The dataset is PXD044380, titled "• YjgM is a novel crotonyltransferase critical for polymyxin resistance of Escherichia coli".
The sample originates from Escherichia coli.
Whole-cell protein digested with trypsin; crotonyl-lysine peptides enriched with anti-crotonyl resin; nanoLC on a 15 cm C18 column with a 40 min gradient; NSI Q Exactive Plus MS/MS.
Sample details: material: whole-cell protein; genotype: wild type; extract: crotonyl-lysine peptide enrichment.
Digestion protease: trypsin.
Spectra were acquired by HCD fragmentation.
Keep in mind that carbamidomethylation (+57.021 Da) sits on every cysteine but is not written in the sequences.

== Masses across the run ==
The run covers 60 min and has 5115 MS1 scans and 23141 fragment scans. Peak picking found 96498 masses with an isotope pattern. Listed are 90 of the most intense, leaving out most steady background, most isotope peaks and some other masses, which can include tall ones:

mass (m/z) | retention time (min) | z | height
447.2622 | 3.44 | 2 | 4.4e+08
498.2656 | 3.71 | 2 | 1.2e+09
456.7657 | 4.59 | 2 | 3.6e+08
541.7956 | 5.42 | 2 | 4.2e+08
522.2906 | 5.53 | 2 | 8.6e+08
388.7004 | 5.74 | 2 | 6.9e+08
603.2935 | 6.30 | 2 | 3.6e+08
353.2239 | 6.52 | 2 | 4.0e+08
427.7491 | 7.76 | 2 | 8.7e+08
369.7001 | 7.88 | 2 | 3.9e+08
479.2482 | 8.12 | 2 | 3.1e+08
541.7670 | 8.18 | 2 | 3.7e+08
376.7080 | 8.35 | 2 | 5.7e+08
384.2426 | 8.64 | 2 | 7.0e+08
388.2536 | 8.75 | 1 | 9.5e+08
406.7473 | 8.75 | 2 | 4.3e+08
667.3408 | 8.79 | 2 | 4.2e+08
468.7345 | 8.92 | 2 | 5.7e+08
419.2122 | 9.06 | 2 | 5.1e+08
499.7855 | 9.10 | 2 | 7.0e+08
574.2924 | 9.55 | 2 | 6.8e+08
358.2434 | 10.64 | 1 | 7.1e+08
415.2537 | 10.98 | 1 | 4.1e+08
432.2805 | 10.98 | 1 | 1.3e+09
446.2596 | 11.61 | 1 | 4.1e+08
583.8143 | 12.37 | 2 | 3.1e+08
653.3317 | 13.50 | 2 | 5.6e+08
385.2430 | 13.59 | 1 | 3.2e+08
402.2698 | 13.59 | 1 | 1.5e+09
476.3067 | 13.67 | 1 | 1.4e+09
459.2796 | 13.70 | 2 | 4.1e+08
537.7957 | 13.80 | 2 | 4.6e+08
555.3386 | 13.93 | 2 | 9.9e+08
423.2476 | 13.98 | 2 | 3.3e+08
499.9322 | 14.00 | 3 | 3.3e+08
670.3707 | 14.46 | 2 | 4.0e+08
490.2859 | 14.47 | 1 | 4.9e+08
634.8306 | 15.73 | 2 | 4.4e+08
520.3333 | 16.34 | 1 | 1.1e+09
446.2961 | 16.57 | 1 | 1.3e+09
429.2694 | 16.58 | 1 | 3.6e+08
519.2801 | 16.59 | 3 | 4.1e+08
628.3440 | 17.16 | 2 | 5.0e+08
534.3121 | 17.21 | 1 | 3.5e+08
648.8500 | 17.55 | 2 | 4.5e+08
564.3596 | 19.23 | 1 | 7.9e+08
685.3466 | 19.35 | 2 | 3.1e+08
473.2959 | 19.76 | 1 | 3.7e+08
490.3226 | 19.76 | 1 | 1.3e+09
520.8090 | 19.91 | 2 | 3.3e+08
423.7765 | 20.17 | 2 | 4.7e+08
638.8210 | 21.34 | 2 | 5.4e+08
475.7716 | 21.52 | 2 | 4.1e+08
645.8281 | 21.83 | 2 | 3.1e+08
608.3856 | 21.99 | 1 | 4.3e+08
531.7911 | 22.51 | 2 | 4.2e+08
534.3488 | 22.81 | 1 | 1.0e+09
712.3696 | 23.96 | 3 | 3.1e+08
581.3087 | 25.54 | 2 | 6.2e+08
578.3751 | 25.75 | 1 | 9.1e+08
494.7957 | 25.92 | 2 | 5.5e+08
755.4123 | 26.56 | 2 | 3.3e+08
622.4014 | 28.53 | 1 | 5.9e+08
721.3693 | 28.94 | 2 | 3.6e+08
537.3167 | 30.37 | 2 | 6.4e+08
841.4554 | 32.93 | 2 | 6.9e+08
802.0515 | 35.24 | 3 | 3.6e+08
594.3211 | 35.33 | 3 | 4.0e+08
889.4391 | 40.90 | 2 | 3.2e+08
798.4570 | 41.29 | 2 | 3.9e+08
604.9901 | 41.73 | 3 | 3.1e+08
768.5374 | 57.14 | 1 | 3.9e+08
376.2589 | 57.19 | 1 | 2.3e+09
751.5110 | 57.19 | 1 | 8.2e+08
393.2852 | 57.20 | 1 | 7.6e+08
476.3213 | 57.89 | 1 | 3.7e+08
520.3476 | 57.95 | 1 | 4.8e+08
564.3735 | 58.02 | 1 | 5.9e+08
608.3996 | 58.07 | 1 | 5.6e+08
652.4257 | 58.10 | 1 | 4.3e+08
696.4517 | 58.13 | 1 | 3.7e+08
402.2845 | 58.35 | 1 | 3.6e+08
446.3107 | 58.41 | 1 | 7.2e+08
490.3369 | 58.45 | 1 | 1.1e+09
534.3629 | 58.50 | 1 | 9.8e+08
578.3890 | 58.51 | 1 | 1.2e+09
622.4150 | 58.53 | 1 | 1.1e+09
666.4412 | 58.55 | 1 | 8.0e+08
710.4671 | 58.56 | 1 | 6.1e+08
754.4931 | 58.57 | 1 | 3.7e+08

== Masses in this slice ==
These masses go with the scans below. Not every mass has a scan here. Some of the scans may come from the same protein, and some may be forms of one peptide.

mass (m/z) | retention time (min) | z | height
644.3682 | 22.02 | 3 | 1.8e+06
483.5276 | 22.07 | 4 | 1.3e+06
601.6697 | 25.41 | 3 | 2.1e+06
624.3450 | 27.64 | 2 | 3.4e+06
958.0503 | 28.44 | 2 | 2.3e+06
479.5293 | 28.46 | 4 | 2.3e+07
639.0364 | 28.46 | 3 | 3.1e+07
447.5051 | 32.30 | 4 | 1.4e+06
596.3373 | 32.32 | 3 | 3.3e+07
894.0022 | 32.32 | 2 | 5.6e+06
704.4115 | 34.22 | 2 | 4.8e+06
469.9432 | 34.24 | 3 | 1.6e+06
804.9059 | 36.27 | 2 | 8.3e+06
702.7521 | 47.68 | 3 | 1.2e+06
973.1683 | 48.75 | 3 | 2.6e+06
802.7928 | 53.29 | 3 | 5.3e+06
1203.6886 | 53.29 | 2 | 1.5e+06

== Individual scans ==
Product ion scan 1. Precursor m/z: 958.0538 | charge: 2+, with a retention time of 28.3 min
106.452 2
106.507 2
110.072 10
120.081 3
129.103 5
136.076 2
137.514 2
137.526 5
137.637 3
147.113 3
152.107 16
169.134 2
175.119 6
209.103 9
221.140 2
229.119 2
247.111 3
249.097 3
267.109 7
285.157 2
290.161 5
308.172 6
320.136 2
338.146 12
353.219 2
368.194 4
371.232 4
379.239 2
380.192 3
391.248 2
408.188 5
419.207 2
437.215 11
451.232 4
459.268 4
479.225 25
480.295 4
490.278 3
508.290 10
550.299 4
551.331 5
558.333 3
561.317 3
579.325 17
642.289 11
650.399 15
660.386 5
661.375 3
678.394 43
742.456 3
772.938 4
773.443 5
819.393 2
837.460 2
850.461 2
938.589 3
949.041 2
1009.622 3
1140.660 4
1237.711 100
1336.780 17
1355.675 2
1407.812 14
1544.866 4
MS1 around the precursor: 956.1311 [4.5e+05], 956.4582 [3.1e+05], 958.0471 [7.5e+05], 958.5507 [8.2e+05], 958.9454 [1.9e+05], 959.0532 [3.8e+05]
Best match: KLEHAVPMAK[Crotonyl]ALVAGGVR
Conf.: almost certain
Alternatives: n/a
Assignments: y1 175.119, y5 459.268, y6 558.333, y8 742.456, y9 938.589, y10 1009.622, y11 1140.660, y12 1237.711, y13 1336.780, y14 1407.812, y15 1544.866, y15++ 772.938, y16++ 837.460, b3 371.232, b4 508.290, b5 579.325, b6 678.394, b3-H2O 353.219, b4-H2O 490.278, b5-H2O 561.317, b6-H2O 660.386, b6-NH3 661.375, a4 480.295, a5 551.331, a6 650.399, parent-H2O++ 949.041, internal HA 209.103, internal EH-H2O 249.097, internal EH 267.109, internal VAGG 285.157, internal HAV 308.172, internal EHA-H2O 320.136, internal EHA 338.146, internal LEH 380.192, internal EHAV 437.215, internal LEHA 451.232, immonium H 110.072, y15++ isotope 773.443

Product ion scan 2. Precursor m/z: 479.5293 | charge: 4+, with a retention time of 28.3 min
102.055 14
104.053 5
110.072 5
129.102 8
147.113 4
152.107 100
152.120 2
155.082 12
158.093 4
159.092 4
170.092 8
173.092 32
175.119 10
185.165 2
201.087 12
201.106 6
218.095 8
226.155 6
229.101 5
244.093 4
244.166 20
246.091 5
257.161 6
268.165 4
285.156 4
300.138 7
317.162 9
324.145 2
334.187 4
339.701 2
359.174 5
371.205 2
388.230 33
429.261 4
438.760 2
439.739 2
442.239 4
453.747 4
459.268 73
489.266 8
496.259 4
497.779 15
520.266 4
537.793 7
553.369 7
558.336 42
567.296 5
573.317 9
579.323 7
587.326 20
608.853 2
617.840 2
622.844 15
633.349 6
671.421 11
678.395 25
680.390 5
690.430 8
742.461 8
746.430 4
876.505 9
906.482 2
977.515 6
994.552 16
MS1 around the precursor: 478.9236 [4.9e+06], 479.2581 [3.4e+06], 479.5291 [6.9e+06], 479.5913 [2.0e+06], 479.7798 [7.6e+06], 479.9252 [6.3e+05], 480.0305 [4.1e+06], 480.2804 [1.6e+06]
Same neutral mass as scan 1, in a different charge state and at about the same time. The peaks in common include that scan's b5, b6, y1, y5, y6 and y8.
Best match: KLEHAVPMAK[Crotonyl]ALVAGGVR
Conf.: almost certain
Alternatives: n/a
Assignments: y1 175.119, y4 388.230, y5 459.268, y6 558.336, y7 671.421, y8 742.461, b5 579.323, b6 678.395, b6++ 339.701, b8 906.482, b8++ 453.747, b9 977.515, b9++ 489.266, b10++ 587.326, b11++ 622.844, y1-NH3 158.093, y2-NH3 257.161, y4-NH3 371.205, y5-NH3 442.239, internal PM-CO 201.106, internal PM 229.101, internal AK[Crotonyl] 268.165, internal VAGG 285.156, internal PMA 300.138, internal PMAK[Crotonyl] 496.259, internal PMAK[Crotonyl]A 567.296, immonium E 102.055, immonium M 104.053, immonium H 110.072

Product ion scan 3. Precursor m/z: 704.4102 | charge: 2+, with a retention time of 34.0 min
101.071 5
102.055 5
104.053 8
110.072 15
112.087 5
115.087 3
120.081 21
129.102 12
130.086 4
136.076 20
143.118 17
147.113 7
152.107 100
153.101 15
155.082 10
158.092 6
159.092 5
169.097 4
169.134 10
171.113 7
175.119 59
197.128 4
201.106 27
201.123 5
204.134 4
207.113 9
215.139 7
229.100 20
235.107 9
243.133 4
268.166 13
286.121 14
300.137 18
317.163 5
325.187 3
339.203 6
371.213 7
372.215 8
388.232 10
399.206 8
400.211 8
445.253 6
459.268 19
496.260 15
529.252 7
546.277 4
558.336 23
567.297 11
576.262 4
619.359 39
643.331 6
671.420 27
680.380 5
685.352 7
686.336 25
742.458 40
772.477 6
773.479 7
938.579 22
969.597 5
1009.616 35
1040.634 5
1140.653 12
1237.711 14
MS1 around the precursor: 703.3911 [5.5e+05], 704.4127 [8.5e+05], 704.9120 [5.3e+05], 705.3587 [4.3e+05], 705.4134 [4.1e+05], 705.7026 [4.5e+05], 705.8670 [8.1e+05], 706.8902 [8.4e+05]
Against scan 2, this peptide measures about 507.28 Da lighter. Shared peaks include scan 2's y1, y4, y5, y6, y7 and y8. Moved by the same mass: that scan's b6 to 171.113 (b2 here), b8 to 399.206 (b4 here).
Best match: AVPMAK[Crotonyl]ALVAGGVR
Conf.: highly likely
Alternatives: n/a
Assignments: y1 175.119, y4 388.232, y5 459.268, y6 558.336, y7 671.420, y8 742.458, y9 938.579, y10 1009.616, y11 1140.653, y12 1237.711, y12++ 619.359, b2 171.113, b3 268.166, b4 399.206, y1-NH3 158.092, b2-H2O 153.101, a2 143.118, a4 371.213, internal VP-CO 169.134, internal VP 197.128, internal PM-CO 201.106, internal PM 229.100, internal PMA 300.137, internal AK[Crotonyl]A 339.203, internal PMAK[Crotonyl] 496.260, internal PMAK[Crotonyl]A 567.297, internal PMAK[Crotonyl]AL 680.380, immonium M 104.053, immonium R-NH3 112.087

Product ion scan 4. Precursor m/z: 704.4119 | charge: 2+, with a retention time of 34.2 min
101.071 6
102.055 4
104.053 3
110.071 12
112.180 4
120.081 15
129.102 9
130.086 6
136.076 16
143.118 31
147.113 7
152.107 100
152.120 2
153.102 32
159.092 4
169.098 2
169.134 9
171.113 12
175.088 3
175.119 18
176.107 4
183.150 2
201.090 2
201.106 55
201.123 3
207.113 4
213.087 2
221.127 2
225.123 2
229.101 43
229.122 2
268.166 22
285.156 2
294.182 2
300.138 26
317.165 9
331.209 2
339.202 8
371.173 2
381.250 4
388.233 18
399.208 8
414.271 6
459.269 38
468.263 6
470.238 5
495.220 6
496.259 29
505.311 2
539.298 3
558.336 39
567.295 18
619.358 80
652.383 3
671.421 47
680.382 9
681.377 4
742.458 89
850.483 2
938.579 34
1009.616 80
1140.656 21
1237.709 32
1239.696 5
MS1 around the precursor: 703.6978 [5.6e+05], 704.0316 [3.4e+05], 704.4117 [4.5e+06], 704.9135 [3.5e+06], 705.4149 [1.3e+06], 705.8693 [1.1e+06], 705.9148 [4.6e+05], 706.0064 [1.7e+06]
Same precursor as scan 3 and at about the same time. Shared peaks include scan 3's y6, y7, y8, y9, y10, y11, y12 and y12++.
Best match: AVPMAK[Crotonyl]ALVAGGVR
Conf.: highly likely
Alternatives: n/a
Assignments: y1 175.119, y3 331.209, y4 388.233, y5 459.269, y6 558.336, y7 671.421, y8 742.458, y9 938.579, y10 1009.616, y10++ 505.311, y11 1140.656, y12 1237.709, y12++ 619.358, b2 171.113, b3 268.166, b4 399.208, b8 850.483, b2-H2O 153.102, a2 143.118, internal PM-CO 201.106, internal PM 229.101, internal VAGG 285.156, internal PMA 300.138, internal AK[Crotonyl]A 339.202, internal K[Crotonyl]AL 381.250, internal PMAK[Crotonyl] 496.259, internal PMAK[Crotonyl]A 567.295, internal PMAK[Crotonyl]AL 680.382, immonium M 104.053

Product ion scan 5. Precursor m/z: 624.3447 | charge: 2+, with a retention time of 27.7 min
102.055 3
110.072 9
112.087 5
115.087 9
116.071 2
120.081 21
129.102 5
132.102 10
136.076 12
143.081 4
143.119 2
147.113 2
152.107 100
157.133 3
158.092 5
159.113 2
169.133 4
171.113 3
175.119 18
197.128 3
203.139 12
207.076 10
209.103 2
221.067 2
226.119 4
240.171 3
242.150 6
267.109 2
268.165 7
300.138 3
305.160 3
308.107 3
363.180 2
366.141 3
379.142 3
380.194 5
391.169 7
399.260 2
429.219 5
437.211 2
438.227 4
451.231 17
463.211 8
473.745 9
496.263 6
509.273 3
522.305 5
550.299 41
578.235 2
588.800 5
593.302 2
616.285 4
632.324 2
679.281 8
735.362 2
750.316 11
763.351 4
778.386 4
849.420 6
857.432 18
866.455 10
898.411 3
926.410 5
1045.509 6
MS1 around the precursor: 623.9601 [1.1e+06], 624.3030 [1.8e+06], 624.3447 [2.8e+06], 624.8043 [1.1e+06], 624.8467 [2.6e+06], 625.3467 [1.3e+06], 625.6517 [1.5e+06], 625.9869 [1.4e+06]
Best match: LEHAVPMAK[Crotonyl]AL
Conf.: highly likely
Alternatives: n/a
Assignments: y1 132.102, y2 203.139, y3 399.260, b3 380.194, b4 451.231, b5 550.299, b7 778.386, a5 522.305, internal AVP 268.165, internal PMA 300.138, internal PMAK[Crotonyl] 496.263, immonium E 102.055, immonium H 110.072

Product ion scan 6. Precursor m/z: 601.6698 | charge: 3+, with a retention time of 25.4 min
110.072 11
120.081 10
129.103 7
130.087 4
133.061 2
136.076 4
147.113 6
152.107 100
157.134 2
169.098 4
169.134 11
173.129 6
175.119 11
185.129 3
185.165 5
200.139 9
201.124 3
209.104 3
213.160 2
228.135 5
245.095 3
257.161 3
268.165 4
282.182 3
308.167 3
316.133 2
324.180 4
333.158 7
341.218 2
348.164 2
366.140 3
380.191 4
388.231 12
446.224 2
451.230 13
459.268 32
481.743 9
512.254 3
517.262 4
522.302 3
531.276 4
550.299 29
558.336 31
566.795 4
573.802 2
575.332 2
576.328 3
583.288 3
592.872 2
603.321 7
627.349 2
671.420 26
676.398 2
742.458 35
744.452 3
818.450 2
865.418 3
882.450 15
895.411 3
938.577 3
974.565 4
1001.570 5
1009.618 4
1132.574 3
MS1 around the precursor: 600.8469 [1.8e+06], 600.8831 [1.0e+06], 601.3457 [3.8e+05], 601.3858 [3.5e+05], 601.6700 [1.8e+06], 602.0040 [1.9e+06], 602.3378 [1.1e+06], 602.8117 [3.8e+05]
Against scan 2, this peptide measures about 112.10 Da lighter. Recurring here: scan 2's y1, y4, y5, y6, y7 and y8. Shifted by that mass, divided by the ion's charge: scan 2's b9 to 865.418 (b8 here), b10++ to 531.276 (b9++ here), b11++ to 566.795 (b10++ here).
Best match: LEHAVPM[Oxidation]AK[Crotonyl]ALVAGGVR
Conf.: almost certain
Alternatives: n/a
Assignments: y1 175.119, y4 388.231, y5 459.268, y6 558.336, y7 671.420, y8 742.458, y9 938.577, y10 1009.618, b3 380.191, b4 451.230, b5 550.299, b6++ 324.180, b8 865.418, b9++ 531.276, b10 1132.574, b10++ 566.795, y2-NH3 257.161, a5 522.302, internal AL-CO 157.134, internal AL 185.129, internal LV-CO 185.165, internal HA 209.104, internal LV 213.160, internal VAG 228.135, internal PM[Oxidation] 245.095, internal AK[Crotonyl] 268.165, internal PM[Oxidation]A 316.133, internal LVAG 341.218, internal PM[Oxidation]AK[Crotonyl] 512.254, internal PM[Oxidation]AK[Crotonyl]A 583.288, immonium H 110.072

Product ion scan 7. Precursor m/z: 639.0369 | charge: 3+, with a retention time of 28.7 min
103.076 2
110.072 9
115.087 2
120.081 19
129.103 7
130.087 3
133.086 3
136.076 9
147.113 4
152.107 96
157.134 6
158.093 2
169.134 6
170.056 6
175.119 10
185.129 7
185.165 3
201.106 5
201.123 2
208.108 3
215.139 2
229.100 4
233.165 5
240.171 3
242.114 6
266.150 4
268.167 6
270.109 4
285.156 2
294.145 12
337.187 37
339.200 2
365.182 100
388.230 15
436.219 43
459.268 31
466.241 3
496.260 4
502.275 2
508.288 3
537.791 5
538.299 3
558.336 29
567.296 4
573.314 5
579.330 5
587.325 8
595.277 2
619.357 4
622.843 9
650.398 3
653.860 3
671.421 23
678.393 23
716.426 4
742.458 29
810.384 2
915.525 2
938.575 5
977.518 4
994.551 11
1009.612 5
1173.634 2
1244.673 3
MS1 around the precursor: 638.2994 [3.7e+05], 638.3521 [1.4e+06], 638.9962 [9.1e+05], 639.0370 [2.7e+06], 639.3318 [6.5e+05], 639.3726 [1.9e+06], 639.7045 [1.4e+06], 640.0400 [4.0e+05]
Same neutral mass as scan 2, at another charge and at about the same time. The peaks in common include that scan's b10++, b11++, y1, y4, y5, y6, y7 and y8.
Best match: KLEHAVPMAK[Crotonyl]ALVAGGVR
Conf.: almost certain
Alternatives: n/a
Assignments: y1 175.119, y4 388.230, y5 459.268, y6 558.336, y7 671.421, y8 742.458, y9 938.575, y10 1009.612, y12++ 619.357, b4 508.288, b5 579.330, b6 678.393, b9 977.518, b10 1173.634, b10++ 587.325, b11 1244.673, b11++ 622.843, y1-NH3 158.093, a6 650.398, internal AVP 268.167, internal VAGG 285.156, internal AK[Crotonyl]A 339.200, internal PMAK[Crotonyl] 496.260, internal PMAK[Crotonyl]A 567.296, immonium H 110.072

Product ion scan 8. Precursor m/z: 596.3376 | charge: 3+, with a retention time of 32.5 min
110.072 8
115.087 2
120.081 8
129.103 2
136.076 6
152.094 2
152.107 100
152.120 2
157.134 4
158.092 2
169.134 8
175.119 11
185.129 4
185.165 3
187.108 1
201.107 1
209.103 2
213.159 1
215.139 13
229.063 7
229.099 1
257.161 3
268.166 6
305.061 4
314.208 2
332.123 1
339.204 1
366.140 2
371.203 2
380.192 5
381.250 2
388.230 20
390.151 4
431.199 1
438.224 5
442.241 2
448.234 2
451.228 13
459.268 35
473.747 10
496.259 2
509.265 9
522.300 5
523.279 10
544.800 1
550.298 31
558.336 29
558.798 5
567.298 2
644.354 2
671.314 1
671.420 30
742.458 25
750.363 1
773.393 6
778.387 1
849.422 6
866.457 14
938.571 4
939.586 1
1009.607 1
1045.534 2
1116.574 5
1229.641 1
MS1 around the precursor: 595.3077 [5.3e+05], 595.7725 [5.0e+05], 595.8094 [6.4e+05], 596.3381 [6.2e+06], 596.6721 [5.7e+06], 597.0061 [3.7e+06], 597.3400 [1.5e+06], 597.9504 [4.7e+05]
Against scan 6, this peptide measures about 16.00 Da lighter. The peaks in common include scan 6's y1, y4, y5, y6, y7, y8, y9 and y10. Moved by the same mass, divided by the ion's charge: that scan's b8 to 849.422, b9++ to 523.279, b10 to 1116.574, b10++ to 558.798.
Best match: LEHAVPMAK[Crotonyl]ALVAGGVR
Conf.: almost certain
Alternatives: n/a
Assignments: y1 175.119, y4 388.230, y5 459.268, y6 558.336, y7 671.420, y8 742.458, y9 938.571, y10 1009.607, b3 380.192, b4 451.228, b5 550.298, b7 778.387, b8 849.422, b9 1045.534, b9++ 523.279, b10 1116.574, b10++ 558.798, y1-NH3 158.092, y2-NH3 257.161, y4-NH3 371.203, y5-NH3 442.241, a2 215.139, a5 522.300, internal AL-CO 157.134, internal AL 185.129, internal LV-CO 185.165, internal PM-CO 201.107, internal HA 209.103, internal LV 213.159, internal PM 229.099, internal AK[Crotonyl] 268.166, internal AK[Crotonyl]A 339.204, internal K[Crotonyl]AL 381.250, internal PMAK[Crotonyl] 496.259, internal PMAK[Crotonyl]A 567.298, immonium H 110.072

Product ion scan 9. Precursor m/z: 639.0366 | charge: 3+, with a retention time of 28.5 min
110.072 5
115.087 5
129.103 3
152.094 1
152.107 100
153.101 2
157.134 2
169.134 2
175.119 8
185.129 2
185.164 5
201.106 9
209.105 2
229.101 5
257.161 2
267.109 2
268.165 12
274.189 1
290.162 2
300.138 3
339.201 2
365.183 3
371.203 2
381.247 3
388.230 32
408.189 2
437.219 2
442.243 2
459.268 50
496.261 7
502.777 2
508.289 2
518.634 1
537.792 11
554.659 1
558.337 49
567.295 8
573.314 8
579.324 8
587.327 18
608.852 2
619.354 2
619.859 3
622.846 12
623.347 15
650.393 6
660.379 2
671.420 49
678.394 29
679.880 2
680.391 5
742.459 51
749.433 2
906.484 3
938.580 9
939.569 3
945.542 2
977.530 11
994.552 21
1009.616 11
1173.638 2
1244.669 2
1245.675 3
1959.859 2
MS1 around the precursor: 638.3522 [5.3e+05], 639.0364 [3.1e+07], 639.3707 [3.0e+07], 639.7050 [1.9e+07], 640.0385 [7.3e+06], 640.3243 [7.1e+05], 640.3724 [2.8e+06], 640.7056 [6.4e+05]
Same neutral mass as scan 2, in a different charge state and at about the same time. Recurring here: scan 2's b10++, b11++, y1, y4, y5, y6, y7 and y8.
Best match: KLEHAVPMAK[Crotonyl]ALVAGGVR
Conf.: almost certain
Alternatives: n/a
Assignments: y1 175.119, y2 274.189, y4 388.230, y5 459.268, y6 558.337, y7 671.420, y8 742.459, y9 938.580, y10 1009.616, y12++ 619.354, b4 508.289, b5 579.324, b5++ 290.162, b6 678.394, b8 906.484, b9 977.530, b10 1173.638, b10++ 587.327, b11 1244.669, b11++ 622.846, y2-NH3 257.161, y4-NH3 371.203, y5-NH3 442.243, b6-H2O 660.379, internal AL-CO 157.134, internal AL 185.129, internal PM-CO 201.106, internal HA 209.105, internal PM 229.101, internal EH 267.109, internal AK[Crotonyl] 268.165, internal PMA 300.138, internal AK[Crotonyl]A 339.201, internal K[Crotonyl]AL 381.247, internal PMAK[Crotonyl] 496.261, internal PMAK[Crotonyl]A 567.295, immonium H 110.072, b11++ isotope 623.347, b11 isotope 1245.675

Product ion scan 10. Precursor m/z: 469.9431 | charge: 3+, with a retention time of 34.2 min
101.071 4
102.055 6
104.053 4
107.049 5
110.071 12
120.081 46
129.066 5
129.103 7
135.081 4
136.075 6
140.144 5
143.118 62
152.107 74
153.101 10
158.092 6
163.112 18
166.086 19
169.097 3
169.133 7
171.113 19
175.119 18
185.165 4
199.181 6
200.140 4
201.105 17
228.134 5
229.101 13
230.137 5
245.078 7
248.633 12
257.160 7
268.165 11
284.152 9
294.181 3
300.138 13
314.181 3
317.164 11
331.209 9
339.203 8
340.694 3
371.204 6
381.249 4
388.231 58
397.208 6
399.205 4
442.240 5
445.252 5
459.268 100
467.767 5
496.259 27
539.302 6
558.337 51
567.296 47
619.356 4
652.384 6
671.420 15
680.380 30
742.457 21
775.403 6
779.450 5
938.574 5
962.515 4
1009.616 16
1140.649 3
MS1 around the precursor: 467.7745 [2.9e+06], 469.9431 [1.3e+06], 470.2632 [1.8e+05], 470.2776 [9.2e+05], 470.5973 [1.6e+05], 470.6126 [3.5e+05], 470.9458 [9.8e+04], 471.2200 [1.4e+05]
Same neutral mass as scan 3, in a different charge state and at about the same time. Shared peaks include scan 3's y5, y6, y7, y8, y9, y10, y11 and y12++.
Best match: AVPMAK[Crotonyl]ALVAGGVR
Conf.: highly likely
Alternatives: n/a
Assignments: y1 175.119, y3 331.209, y4 388.231, y5 459.268, y5++ 230.137, y6 558.337, y7 671.420, y8 742.457, y9 938.574, y10 1009.616, y11 1140.649, y12++ 619.356, b2 171.113, b3 268.165, b4 399.205, y1-NH3 158.092, y2-NH3 257.160, y3-NH3 314.181, y4-NH3 371.204, y5-NH3 442.240, b2-H2O 153.101, a2 143.118, internal AG-CO 101.071, internal AG 129.066, internal PM-CO 201.105, internal VAG 228.134, internal PM 229.101, internal PMA 300.138, internal AK[Crotonyl]A 339.203, internal K[Crotonyl]AL 381.249, internal PMAK[Crotonyl] 496.259, internal PMAK[Crotonyl]A 567.296, internal PMAK[Crotonyl]AL 680.380, immonium M 104.053

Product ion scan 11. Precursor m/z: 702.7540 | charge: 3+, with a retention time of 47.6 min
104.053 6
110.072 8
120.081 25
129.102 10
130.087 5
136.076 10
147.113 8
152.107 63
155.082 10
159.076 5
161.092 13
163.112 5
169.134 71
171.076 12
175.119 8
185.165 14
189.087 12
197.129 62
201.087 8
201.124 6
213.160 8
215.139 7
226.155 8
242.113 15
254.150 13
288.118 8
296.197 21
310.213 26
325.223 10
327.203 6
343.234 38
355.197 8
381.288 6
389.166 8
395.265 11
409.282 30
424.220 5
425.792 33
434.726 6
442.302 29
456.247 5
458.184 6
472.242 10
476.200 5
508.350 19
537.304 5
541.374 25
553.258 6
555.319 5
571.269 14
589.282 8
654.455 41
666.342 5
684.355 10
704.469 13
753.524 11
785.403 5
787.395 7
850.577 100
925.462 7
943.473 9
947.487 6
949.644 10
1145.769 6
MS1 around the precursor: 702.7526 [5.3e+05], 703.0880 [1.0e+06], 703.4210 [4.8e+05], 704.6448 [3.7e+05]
Best match: TSAESILTTGPVVPVIVVK[Crotonyl]K
Conf.: almost certain
Alternatives: n/a
Assignments: y1 147.113, y2 343.234, y3 442.302, y4 541.374, y5 654.455, y6 753.524, y7 850.577, y7++ 425.792, y8 949.644, y10 1145.769, b2 189.087, b4 389.166, b5 476.200, b6 589.282, y1-H2O 129.102, y1-NH3 130.087, y2-H2O 325.223, b2-H2O 171.076, b3-H2O 242.113, b5-H2O 458.184, b6-H2O 571.269, b7-H2O 684.355, b8-H2O 785.403, b10-H2O 943.473, a2 161.092, internal GP 155.082, internal SA 159.076, internal PV-CO 169.134, internal VI-CO 185.165, internal PV 197.129, internal AE 201.087, internal SI 201.124, internal VI 213.160, internal LT 215.139, internal GPV 254.150, internal SAE 288.118, internal VK[Crotonyl] 296.197, internal PVI 310.213, internal TGPV 355.197, internal VVK[Crotonyl] 395.265, internal VPVI 409.282, internal IVVK[Crotonyl] 508.350, internal PVIVVK[Crotonyl] 704.469

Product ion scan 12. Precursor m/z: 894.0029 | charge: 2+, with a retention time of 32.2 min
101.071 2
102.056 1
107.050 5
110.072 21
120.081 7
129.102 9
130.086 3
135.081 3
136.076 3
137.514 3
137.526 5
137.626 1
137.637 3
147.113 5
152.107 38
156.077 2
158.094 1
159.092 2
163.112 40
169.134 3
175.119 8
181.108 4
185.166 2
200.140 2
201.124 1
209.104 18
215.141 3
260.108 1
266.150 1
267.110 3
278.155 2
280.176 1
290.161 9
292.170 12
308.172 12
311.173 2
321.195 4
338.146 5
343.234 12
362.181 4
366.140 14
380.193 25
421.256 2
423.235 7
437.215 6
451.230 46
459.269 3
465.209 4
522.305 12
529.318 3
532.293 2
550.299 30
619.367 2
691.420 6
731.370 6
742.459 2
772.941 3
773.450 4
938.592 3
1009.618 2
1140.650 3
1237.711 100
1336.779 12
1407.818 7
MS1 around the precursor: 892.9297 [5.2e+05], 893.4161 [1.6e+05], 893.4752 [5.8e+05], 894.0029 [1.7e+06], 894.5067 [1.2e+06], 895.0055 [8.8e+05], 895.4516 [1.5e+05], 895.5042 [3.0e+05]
The same neutral mass as scan 8, in a different charge state and at about the same time. The peaks in common include that scan's b3, b4, b5, y1, y5, y8 and y10.
Best match: LEHAVPMAK[Crotonyl]ALVAGGVR
Conf.: almost certain
Alternatives: n/a
Assignments: y1 175.119, y5 459.269, y8 742.459, y10 1009.618, y11 1140.650, y12 1237.711, y13 1336.779, y14 1407.818, y15++ 772.941, b3 380.193, b4 451.230, b5 550.299, y1-NH3 158.094, b3-H2O 362.181, b5-H2O 532.293, a2 215.141, a4 423.235, a5 522.305, internal HA-CO 181.108, internal HA 209.104, internal EH 267.110, internal HAV 308.172, internal EHA 338.146, internal EHAV 437.215, immonium E 102.056, immonium H 110.072, y15++ isotope 773.450

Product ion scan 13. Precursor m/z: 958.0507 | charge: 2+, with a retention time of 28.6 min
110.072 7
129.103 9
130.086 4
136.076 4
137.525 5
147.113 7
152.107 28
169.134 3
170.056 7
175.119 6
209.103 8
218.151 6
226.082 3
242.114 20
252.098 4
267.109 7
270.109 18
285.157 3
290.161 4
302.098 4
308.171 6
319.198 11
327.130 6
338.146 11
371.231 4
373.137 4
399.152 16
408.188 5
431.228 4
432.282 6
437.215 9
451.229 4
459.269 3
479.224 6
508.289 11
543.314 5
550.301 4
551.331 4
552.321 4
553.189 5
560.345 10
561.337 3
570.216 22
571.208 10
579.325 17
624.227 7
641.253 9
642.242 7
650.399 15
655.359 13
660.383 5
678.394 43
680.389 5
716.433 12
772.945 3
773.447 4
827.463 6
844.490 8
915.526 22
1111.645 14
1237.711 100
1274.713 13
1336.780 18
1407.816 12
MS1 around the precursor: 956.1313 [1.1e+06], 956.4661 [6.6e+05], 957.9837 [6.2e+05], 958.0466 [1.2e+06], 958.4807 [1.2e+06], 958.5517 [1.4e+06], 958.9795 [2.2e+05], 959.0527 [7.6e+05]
Same neutral mass as scan 9, in a different charge state and at about the same time. Recurring here: scan 9's b4, b5, b6, y1 and y5.
Best match: KLEHAVPMAK[Crotonyl]ALVAGGVR
Conf.: highly likely
Alternatives: n/a
Assignments: y1 175.119, y5 459.269, y12 1237.711, y13 1336.780, y14 1407.816, y15++ 772.945, b3 371.231, b4 508.289, b5 579.325, b6 678.394, b6-H2O 660.383, a5 551.331, a6 650.399, internal VAGG 285.157, internal HAV 308.171, internal EHA 338.146, internal EHAV 437.215, internal LEHA 451.229, immonium H 110.072, y15++ isotope 773.447

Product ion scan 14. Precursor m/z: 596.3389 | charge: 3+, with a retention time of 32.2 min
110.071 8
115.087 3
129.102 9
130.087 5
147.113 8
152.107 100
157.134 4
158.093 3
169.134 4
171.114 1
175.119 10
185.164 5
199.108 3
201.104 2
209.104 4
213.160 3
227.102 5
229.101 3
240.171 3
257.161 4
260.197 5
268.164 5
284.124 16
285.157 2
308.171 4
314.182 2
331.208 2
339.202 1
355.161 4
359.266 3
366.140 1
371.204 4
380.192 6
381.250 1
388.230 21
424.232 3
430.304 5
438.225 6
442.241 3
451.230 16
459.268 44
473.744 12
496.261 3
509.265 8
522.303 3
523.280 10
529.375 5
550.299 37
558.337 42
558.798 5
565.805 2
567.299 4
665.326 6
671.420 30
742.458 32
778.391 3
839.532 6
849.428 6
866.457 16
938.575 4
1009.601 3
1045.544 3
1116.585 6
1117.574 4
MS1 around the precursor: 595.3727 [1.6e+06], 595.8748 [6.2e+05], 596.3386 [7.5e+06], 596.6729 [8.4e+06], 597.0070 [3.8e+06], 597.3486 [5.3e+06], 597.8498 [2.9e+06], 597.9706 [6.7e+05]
The same neutral mass as scan 12, in a different charge state and at about the same time. Shared peaks include scan 12's b3, b4, b5, y1, y5 and y8.
Best match: LEHAVPMAK[Crotonyl]ALVAGGVR
Conf.: almost certain
Alternatives: n/a
Assignments: y1 175.119, y3 331.208, y4 388.230, y5 459.268, y6 558.337, y7 671.420, y8 742.458, y9 938.575, b3 380.192, b4 451.230, b5 550.299, b7 778.391, b8 849.428, b9 1045.544, b9++ 523.280, b10 1116.585, b10++ 558.798, y1-NH3 158.093, y2-NH3 257.161, y3-NH3 314.182, y4-NH3 371.204, y5-NH3 442.241, a5 522.303, internal AV 171.114, internal LV-CO 185.164, internal PM-CO 201.104, internal HA 209.104, internal LV 213.160, internal PM 229.101, internal AK[Crotonyl]-CO 240.171, internal AK[Crotonyl] 268.164, internal VAGG 285.157, internal HAV 308.171, internal AK[Crotonyl]A 339.202, internal K[Crotonyl]AL 381.250, internal PMAK[Crotonyl] 496.261, internal PMAK[Crotonyl]A 567.299, immonium H 110.071

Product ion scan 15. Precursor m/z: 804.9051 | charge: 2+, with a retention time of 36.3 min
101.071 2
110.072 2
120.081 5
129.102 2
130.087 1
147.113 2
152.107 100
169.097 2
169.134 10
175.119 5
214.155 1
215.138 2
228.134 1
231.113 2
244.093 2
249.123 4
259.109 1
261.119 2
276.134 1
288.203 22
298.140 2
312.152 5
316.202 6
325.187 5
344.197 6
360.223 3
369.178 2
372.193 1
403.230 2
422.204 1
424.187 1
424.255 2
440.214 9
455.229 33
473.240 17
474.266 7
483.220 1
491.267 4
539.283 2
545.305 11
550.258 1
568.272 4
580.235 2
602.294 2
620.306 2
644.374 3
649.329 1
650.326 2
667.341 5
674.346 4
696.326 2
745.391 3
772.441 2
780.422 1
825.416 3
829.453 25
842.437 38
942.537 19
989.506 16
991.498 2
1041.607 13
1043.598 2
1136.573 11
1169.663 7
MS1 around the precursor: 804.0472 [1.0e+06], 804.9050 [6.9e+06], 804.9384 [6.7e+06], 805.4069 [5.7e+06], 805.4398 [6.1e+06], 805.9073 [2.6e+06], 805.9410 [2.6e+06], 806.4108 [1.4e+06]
Best match: EFK[Crotonyl]FFPAEANGGVK
Conf.: almost certain
Alternatives: n/a
Assignments: y1 147.113, y4 360.223, y5 474.266, y6 545.305, y7 674.346, y8 745.391, y9 842.437, y10 989.506, y11 1136.573, b3 473.240, b4 620.306, b9++ 568.272, y1-H2O 129.102, y1-NH3 130.087, y9-NH3 825.416, b2-H2O 259.109, b3-H2O 455.229, b4-H2O 602.294, a2 249.123, internal PAE 298.140, internal PAEA 369.178, internal PAEAN 483.220, internal FK[Crotonyl]F 491.267, immonium F 120.081

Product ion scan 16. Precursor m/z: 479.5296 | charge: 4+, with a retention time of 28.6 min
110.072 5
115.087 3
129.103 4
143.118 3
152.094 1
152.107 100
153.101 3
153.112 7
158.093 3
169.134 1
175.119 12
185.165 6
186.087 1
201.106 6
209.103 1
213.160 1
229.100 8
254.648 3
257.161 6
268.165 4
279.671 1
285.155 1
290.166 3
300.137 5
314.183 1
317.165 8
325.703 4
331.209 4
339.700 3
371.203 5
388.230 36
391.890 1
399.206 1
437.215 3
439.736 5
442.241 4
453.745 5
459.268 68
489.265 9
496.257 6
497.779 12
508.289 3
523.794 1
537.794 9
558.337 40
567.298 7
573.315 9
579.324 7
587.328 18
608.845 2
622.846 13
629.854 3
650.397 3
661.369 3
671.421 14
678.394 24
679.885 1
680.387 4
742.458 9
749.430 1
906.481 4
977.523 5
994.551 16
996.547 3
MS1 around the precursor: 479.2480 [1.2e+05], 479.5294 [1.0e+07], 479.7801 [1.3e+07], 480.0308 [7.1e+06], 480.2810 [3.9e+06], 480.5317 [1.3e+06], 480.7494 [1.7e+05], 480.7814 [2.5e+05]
Same neutral mass as scan 7, in a different charge state and at about the same time. Shared peaks include scan 7's b10++, b11++, y1, y4, y5, y6, y7 and y8.
Best match: KLEHAVPMAK[Crotonyl]ALVAGGVR
Conf.: almost certain
Alternatives: n/a
Assignments: y1 175.119, y3 331.209, y4 388.230, y5 459.268, y6 558.337, y6++ 279.671, y7 671.421, y8 742.458, b4 508.289, b4++ 254.648, b5 579.324, b5++ 290.166, b6 678.394, b6++ 339.700, b8 906.481, b8++ 453.745, b9 977.523, b9++ 489.265, b10++ 587.328, b10+++ 391.890, b11++ 622.846, y1-NH3 158.093, y2-NH3 257.161, y3-NH3 314.183, y4-NH3 371.203, y5-NH3 442.241, b6-NH3 661.369, a6 650.397, internal LV-CO 185.165, internal AGG 186.087, internal PM-CO 201.106, internal HA 209.103, internal LV 213.160, internal PM 229.100, internal AK[Crotonyl] 268.165, internal VAGG 285.155, internal PMA 300.137, internal MAK[Crotonyl] 399.206, internal EHAV 437.215, internal PMAK[Crotonyl] 496.257, internal PMAK[Crotonyl]A 567.298, immonium H 110.072

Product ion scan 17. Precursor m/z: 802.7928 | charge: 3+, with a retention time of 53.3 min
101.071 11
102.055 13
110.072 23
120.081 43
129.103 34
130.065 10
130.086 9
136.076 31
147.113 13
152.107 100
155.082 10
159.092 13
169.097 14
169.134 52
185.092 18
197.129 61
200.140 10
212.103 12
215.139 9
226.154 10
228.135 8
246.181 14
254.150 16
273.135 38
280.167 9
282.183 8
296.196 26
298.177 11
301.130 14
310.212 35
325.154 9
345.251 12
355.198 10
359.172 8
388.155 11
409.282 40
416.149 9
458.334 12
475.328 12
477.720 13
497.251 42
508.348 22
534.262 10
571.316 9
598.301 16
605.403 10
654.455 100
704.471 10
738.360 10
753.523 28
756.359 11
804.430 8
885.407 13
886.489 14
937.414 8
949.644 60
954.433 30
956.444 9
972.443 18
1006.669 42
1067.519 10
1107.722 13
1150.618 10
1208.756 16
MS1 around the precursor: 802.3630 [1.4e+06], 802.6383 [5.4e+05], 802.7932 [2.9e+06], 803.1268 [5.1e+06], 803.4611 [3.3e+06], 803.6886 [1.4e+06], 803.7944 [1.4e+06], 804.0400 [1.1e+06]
Best match: NWK[Crotonyl]TSAESILTTGPVVPVIVVK
Conf.: almost certain
Alternatives: n/a
Assignments: y1 147.113, y2 246.181, y3 345.251, y4 458.334, y6 654.455, y7 753.523, y9 949.644, y9++ 475.328, y10 1006.669, y11 1107.722, y12 1208.756, b2 301.130, b3 497.251, b4 598.301, b7 885.407, b8 972.443, y1-H2O 129.103, y1-NH3 130.086, b6-H2O 738.360, b8-H2O 954.433, b8-H2O++ 477.720, b9-H2O 1067.519, b9-H2O++ 534.262, a2 273.135, internal GP 155.082, internal PV-CO 169.134, internal PV 197.129, internal LT 215.139, internal GPV 254.150, internal K[Crotonyl]T-H2O 280.167, internal PVV 296.196, internal K[Crotonyl]T 298.177, internal PVI 310.212, internal TGPV 355.198, internal VPVI 409.282, internal PVIVV 508.348, internal PVVPVI 605.403, immonium E 102.055, immonium W 159.092

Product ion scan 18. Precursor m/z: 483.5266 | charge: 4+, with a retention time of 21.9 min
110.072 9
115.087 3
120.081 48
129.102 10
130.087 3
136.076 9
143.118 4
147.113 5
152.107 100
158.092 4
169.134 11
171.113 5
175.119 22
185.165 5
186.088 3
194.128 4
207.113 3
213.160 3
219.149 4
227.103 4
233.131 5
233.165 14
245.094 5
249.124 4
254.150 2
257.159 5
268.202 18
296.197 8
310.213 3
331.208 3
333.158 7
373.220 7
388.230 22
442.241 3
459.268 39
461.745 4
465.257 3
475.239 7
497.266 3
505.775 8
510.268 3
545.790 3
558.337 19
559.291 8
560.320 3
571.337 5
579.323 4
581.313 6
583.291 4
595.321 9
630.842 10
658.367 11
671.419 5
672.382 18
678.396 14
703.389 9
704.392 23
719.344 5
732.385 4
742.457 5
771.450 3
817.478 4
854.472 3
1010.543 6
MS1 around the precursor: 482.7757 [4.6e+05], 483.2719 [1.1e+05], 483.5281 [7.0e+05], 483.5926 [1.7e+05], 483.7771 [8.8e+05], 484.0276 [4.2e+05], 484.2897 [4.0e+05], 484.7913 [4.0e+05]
Compared with scan 1, this peptide measures about 15.98 Da heavier. Shared peaks include that scan's b5, b6, y1, y5, y6 and y8.
Best match: KLEHAVPM[Oxidation]AK[Crotonyl]ALVAGGVR
Conf.: almost certain
Alternatives: n/a
Assignments: y1 175.119, y3 331.208, y4 388.230, y5 459.268, y6 558.337, y7 671.419, y8 742.457, b5 579.323, b6 678.396, b8++ 461.745, b9++ 497.266, b10++ 595.321, b11++ 630.842, y1-NH3 158.092, y2-NH3 257.159, y5-NH3 442.241, internal AGG 186.088, internal PM[Oxidation]AK[Crotonyl]A 583.291, immonium H 110.072

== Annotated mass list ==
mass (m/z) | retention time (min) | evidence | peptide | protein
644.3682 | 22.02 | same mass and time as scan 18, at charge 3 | KLEHAVPM[Oxidation]AK[Crotonyl]ALVAGGVR | eda
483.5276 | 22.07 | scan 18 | KLEHAVPM[Oxidation]AK[Crotonyl]ALVAGGVR | eda
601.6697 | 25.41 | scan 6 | LEHAVPM[Oxidation]AK[Crotonyl]ALVAGGVR | eda
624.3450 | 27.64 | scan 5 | LEHAVPMAK[Crotonyl]AL | eda
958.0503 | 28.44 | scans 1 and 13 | KLEHAVPMAK[Crotonyl]ALVAGGVR | eda
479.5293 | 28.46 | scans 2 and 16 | KLEHAVPMAK[Crotonyl]ALVAGGVR | eda
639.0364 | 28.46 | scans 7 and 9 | KLEHAVPMAK[Crotonyl]ALVAGGVR | eda
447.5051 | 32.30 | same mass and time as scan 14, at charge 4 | LEHAVPMAK[Crotonyl]ALVAGGVR | eda
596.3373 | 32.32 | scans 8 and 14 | LEHAVPMAK[Crotonyl]ALVAGGVR | eda
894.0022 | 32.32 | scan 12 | LEHAVPMAK[Crotonyl]ALVAGGVR | eda
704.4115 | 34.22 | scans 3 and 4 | AVPMAK[Crotonyl]ALVAGGVR | eda
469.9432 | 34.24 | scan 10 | AVPMAK[Crotonyl]ALVAGGVR | eda
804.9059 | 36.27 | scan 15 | EFK[Crotonyl]FFPAEANGGVK | eda
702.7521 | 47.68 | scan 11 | TSAESILTTGPVVPVIVVK[Crotonyl]K | eda
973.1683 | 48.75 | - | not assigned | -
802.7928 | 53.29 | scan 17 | NWK[Crotonyl]TSAESILTTGPVVPVIVVK | eda
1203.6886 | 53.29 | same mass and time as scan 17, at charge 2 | NWK[Crotonyl]TSAESILTTGPVVPVIVVK | eda

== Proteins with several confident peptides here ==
- Scans 1, 2, 3, 4, 5, 6, 7, 8, 9, 10, 11, 12, 13, 14, 15, 16, 17 and 18: 7 peptides of KHG/KDPG aldolase (eda, P0A957). These scans cover residues 3-42 and 131-144 of its 213 residues.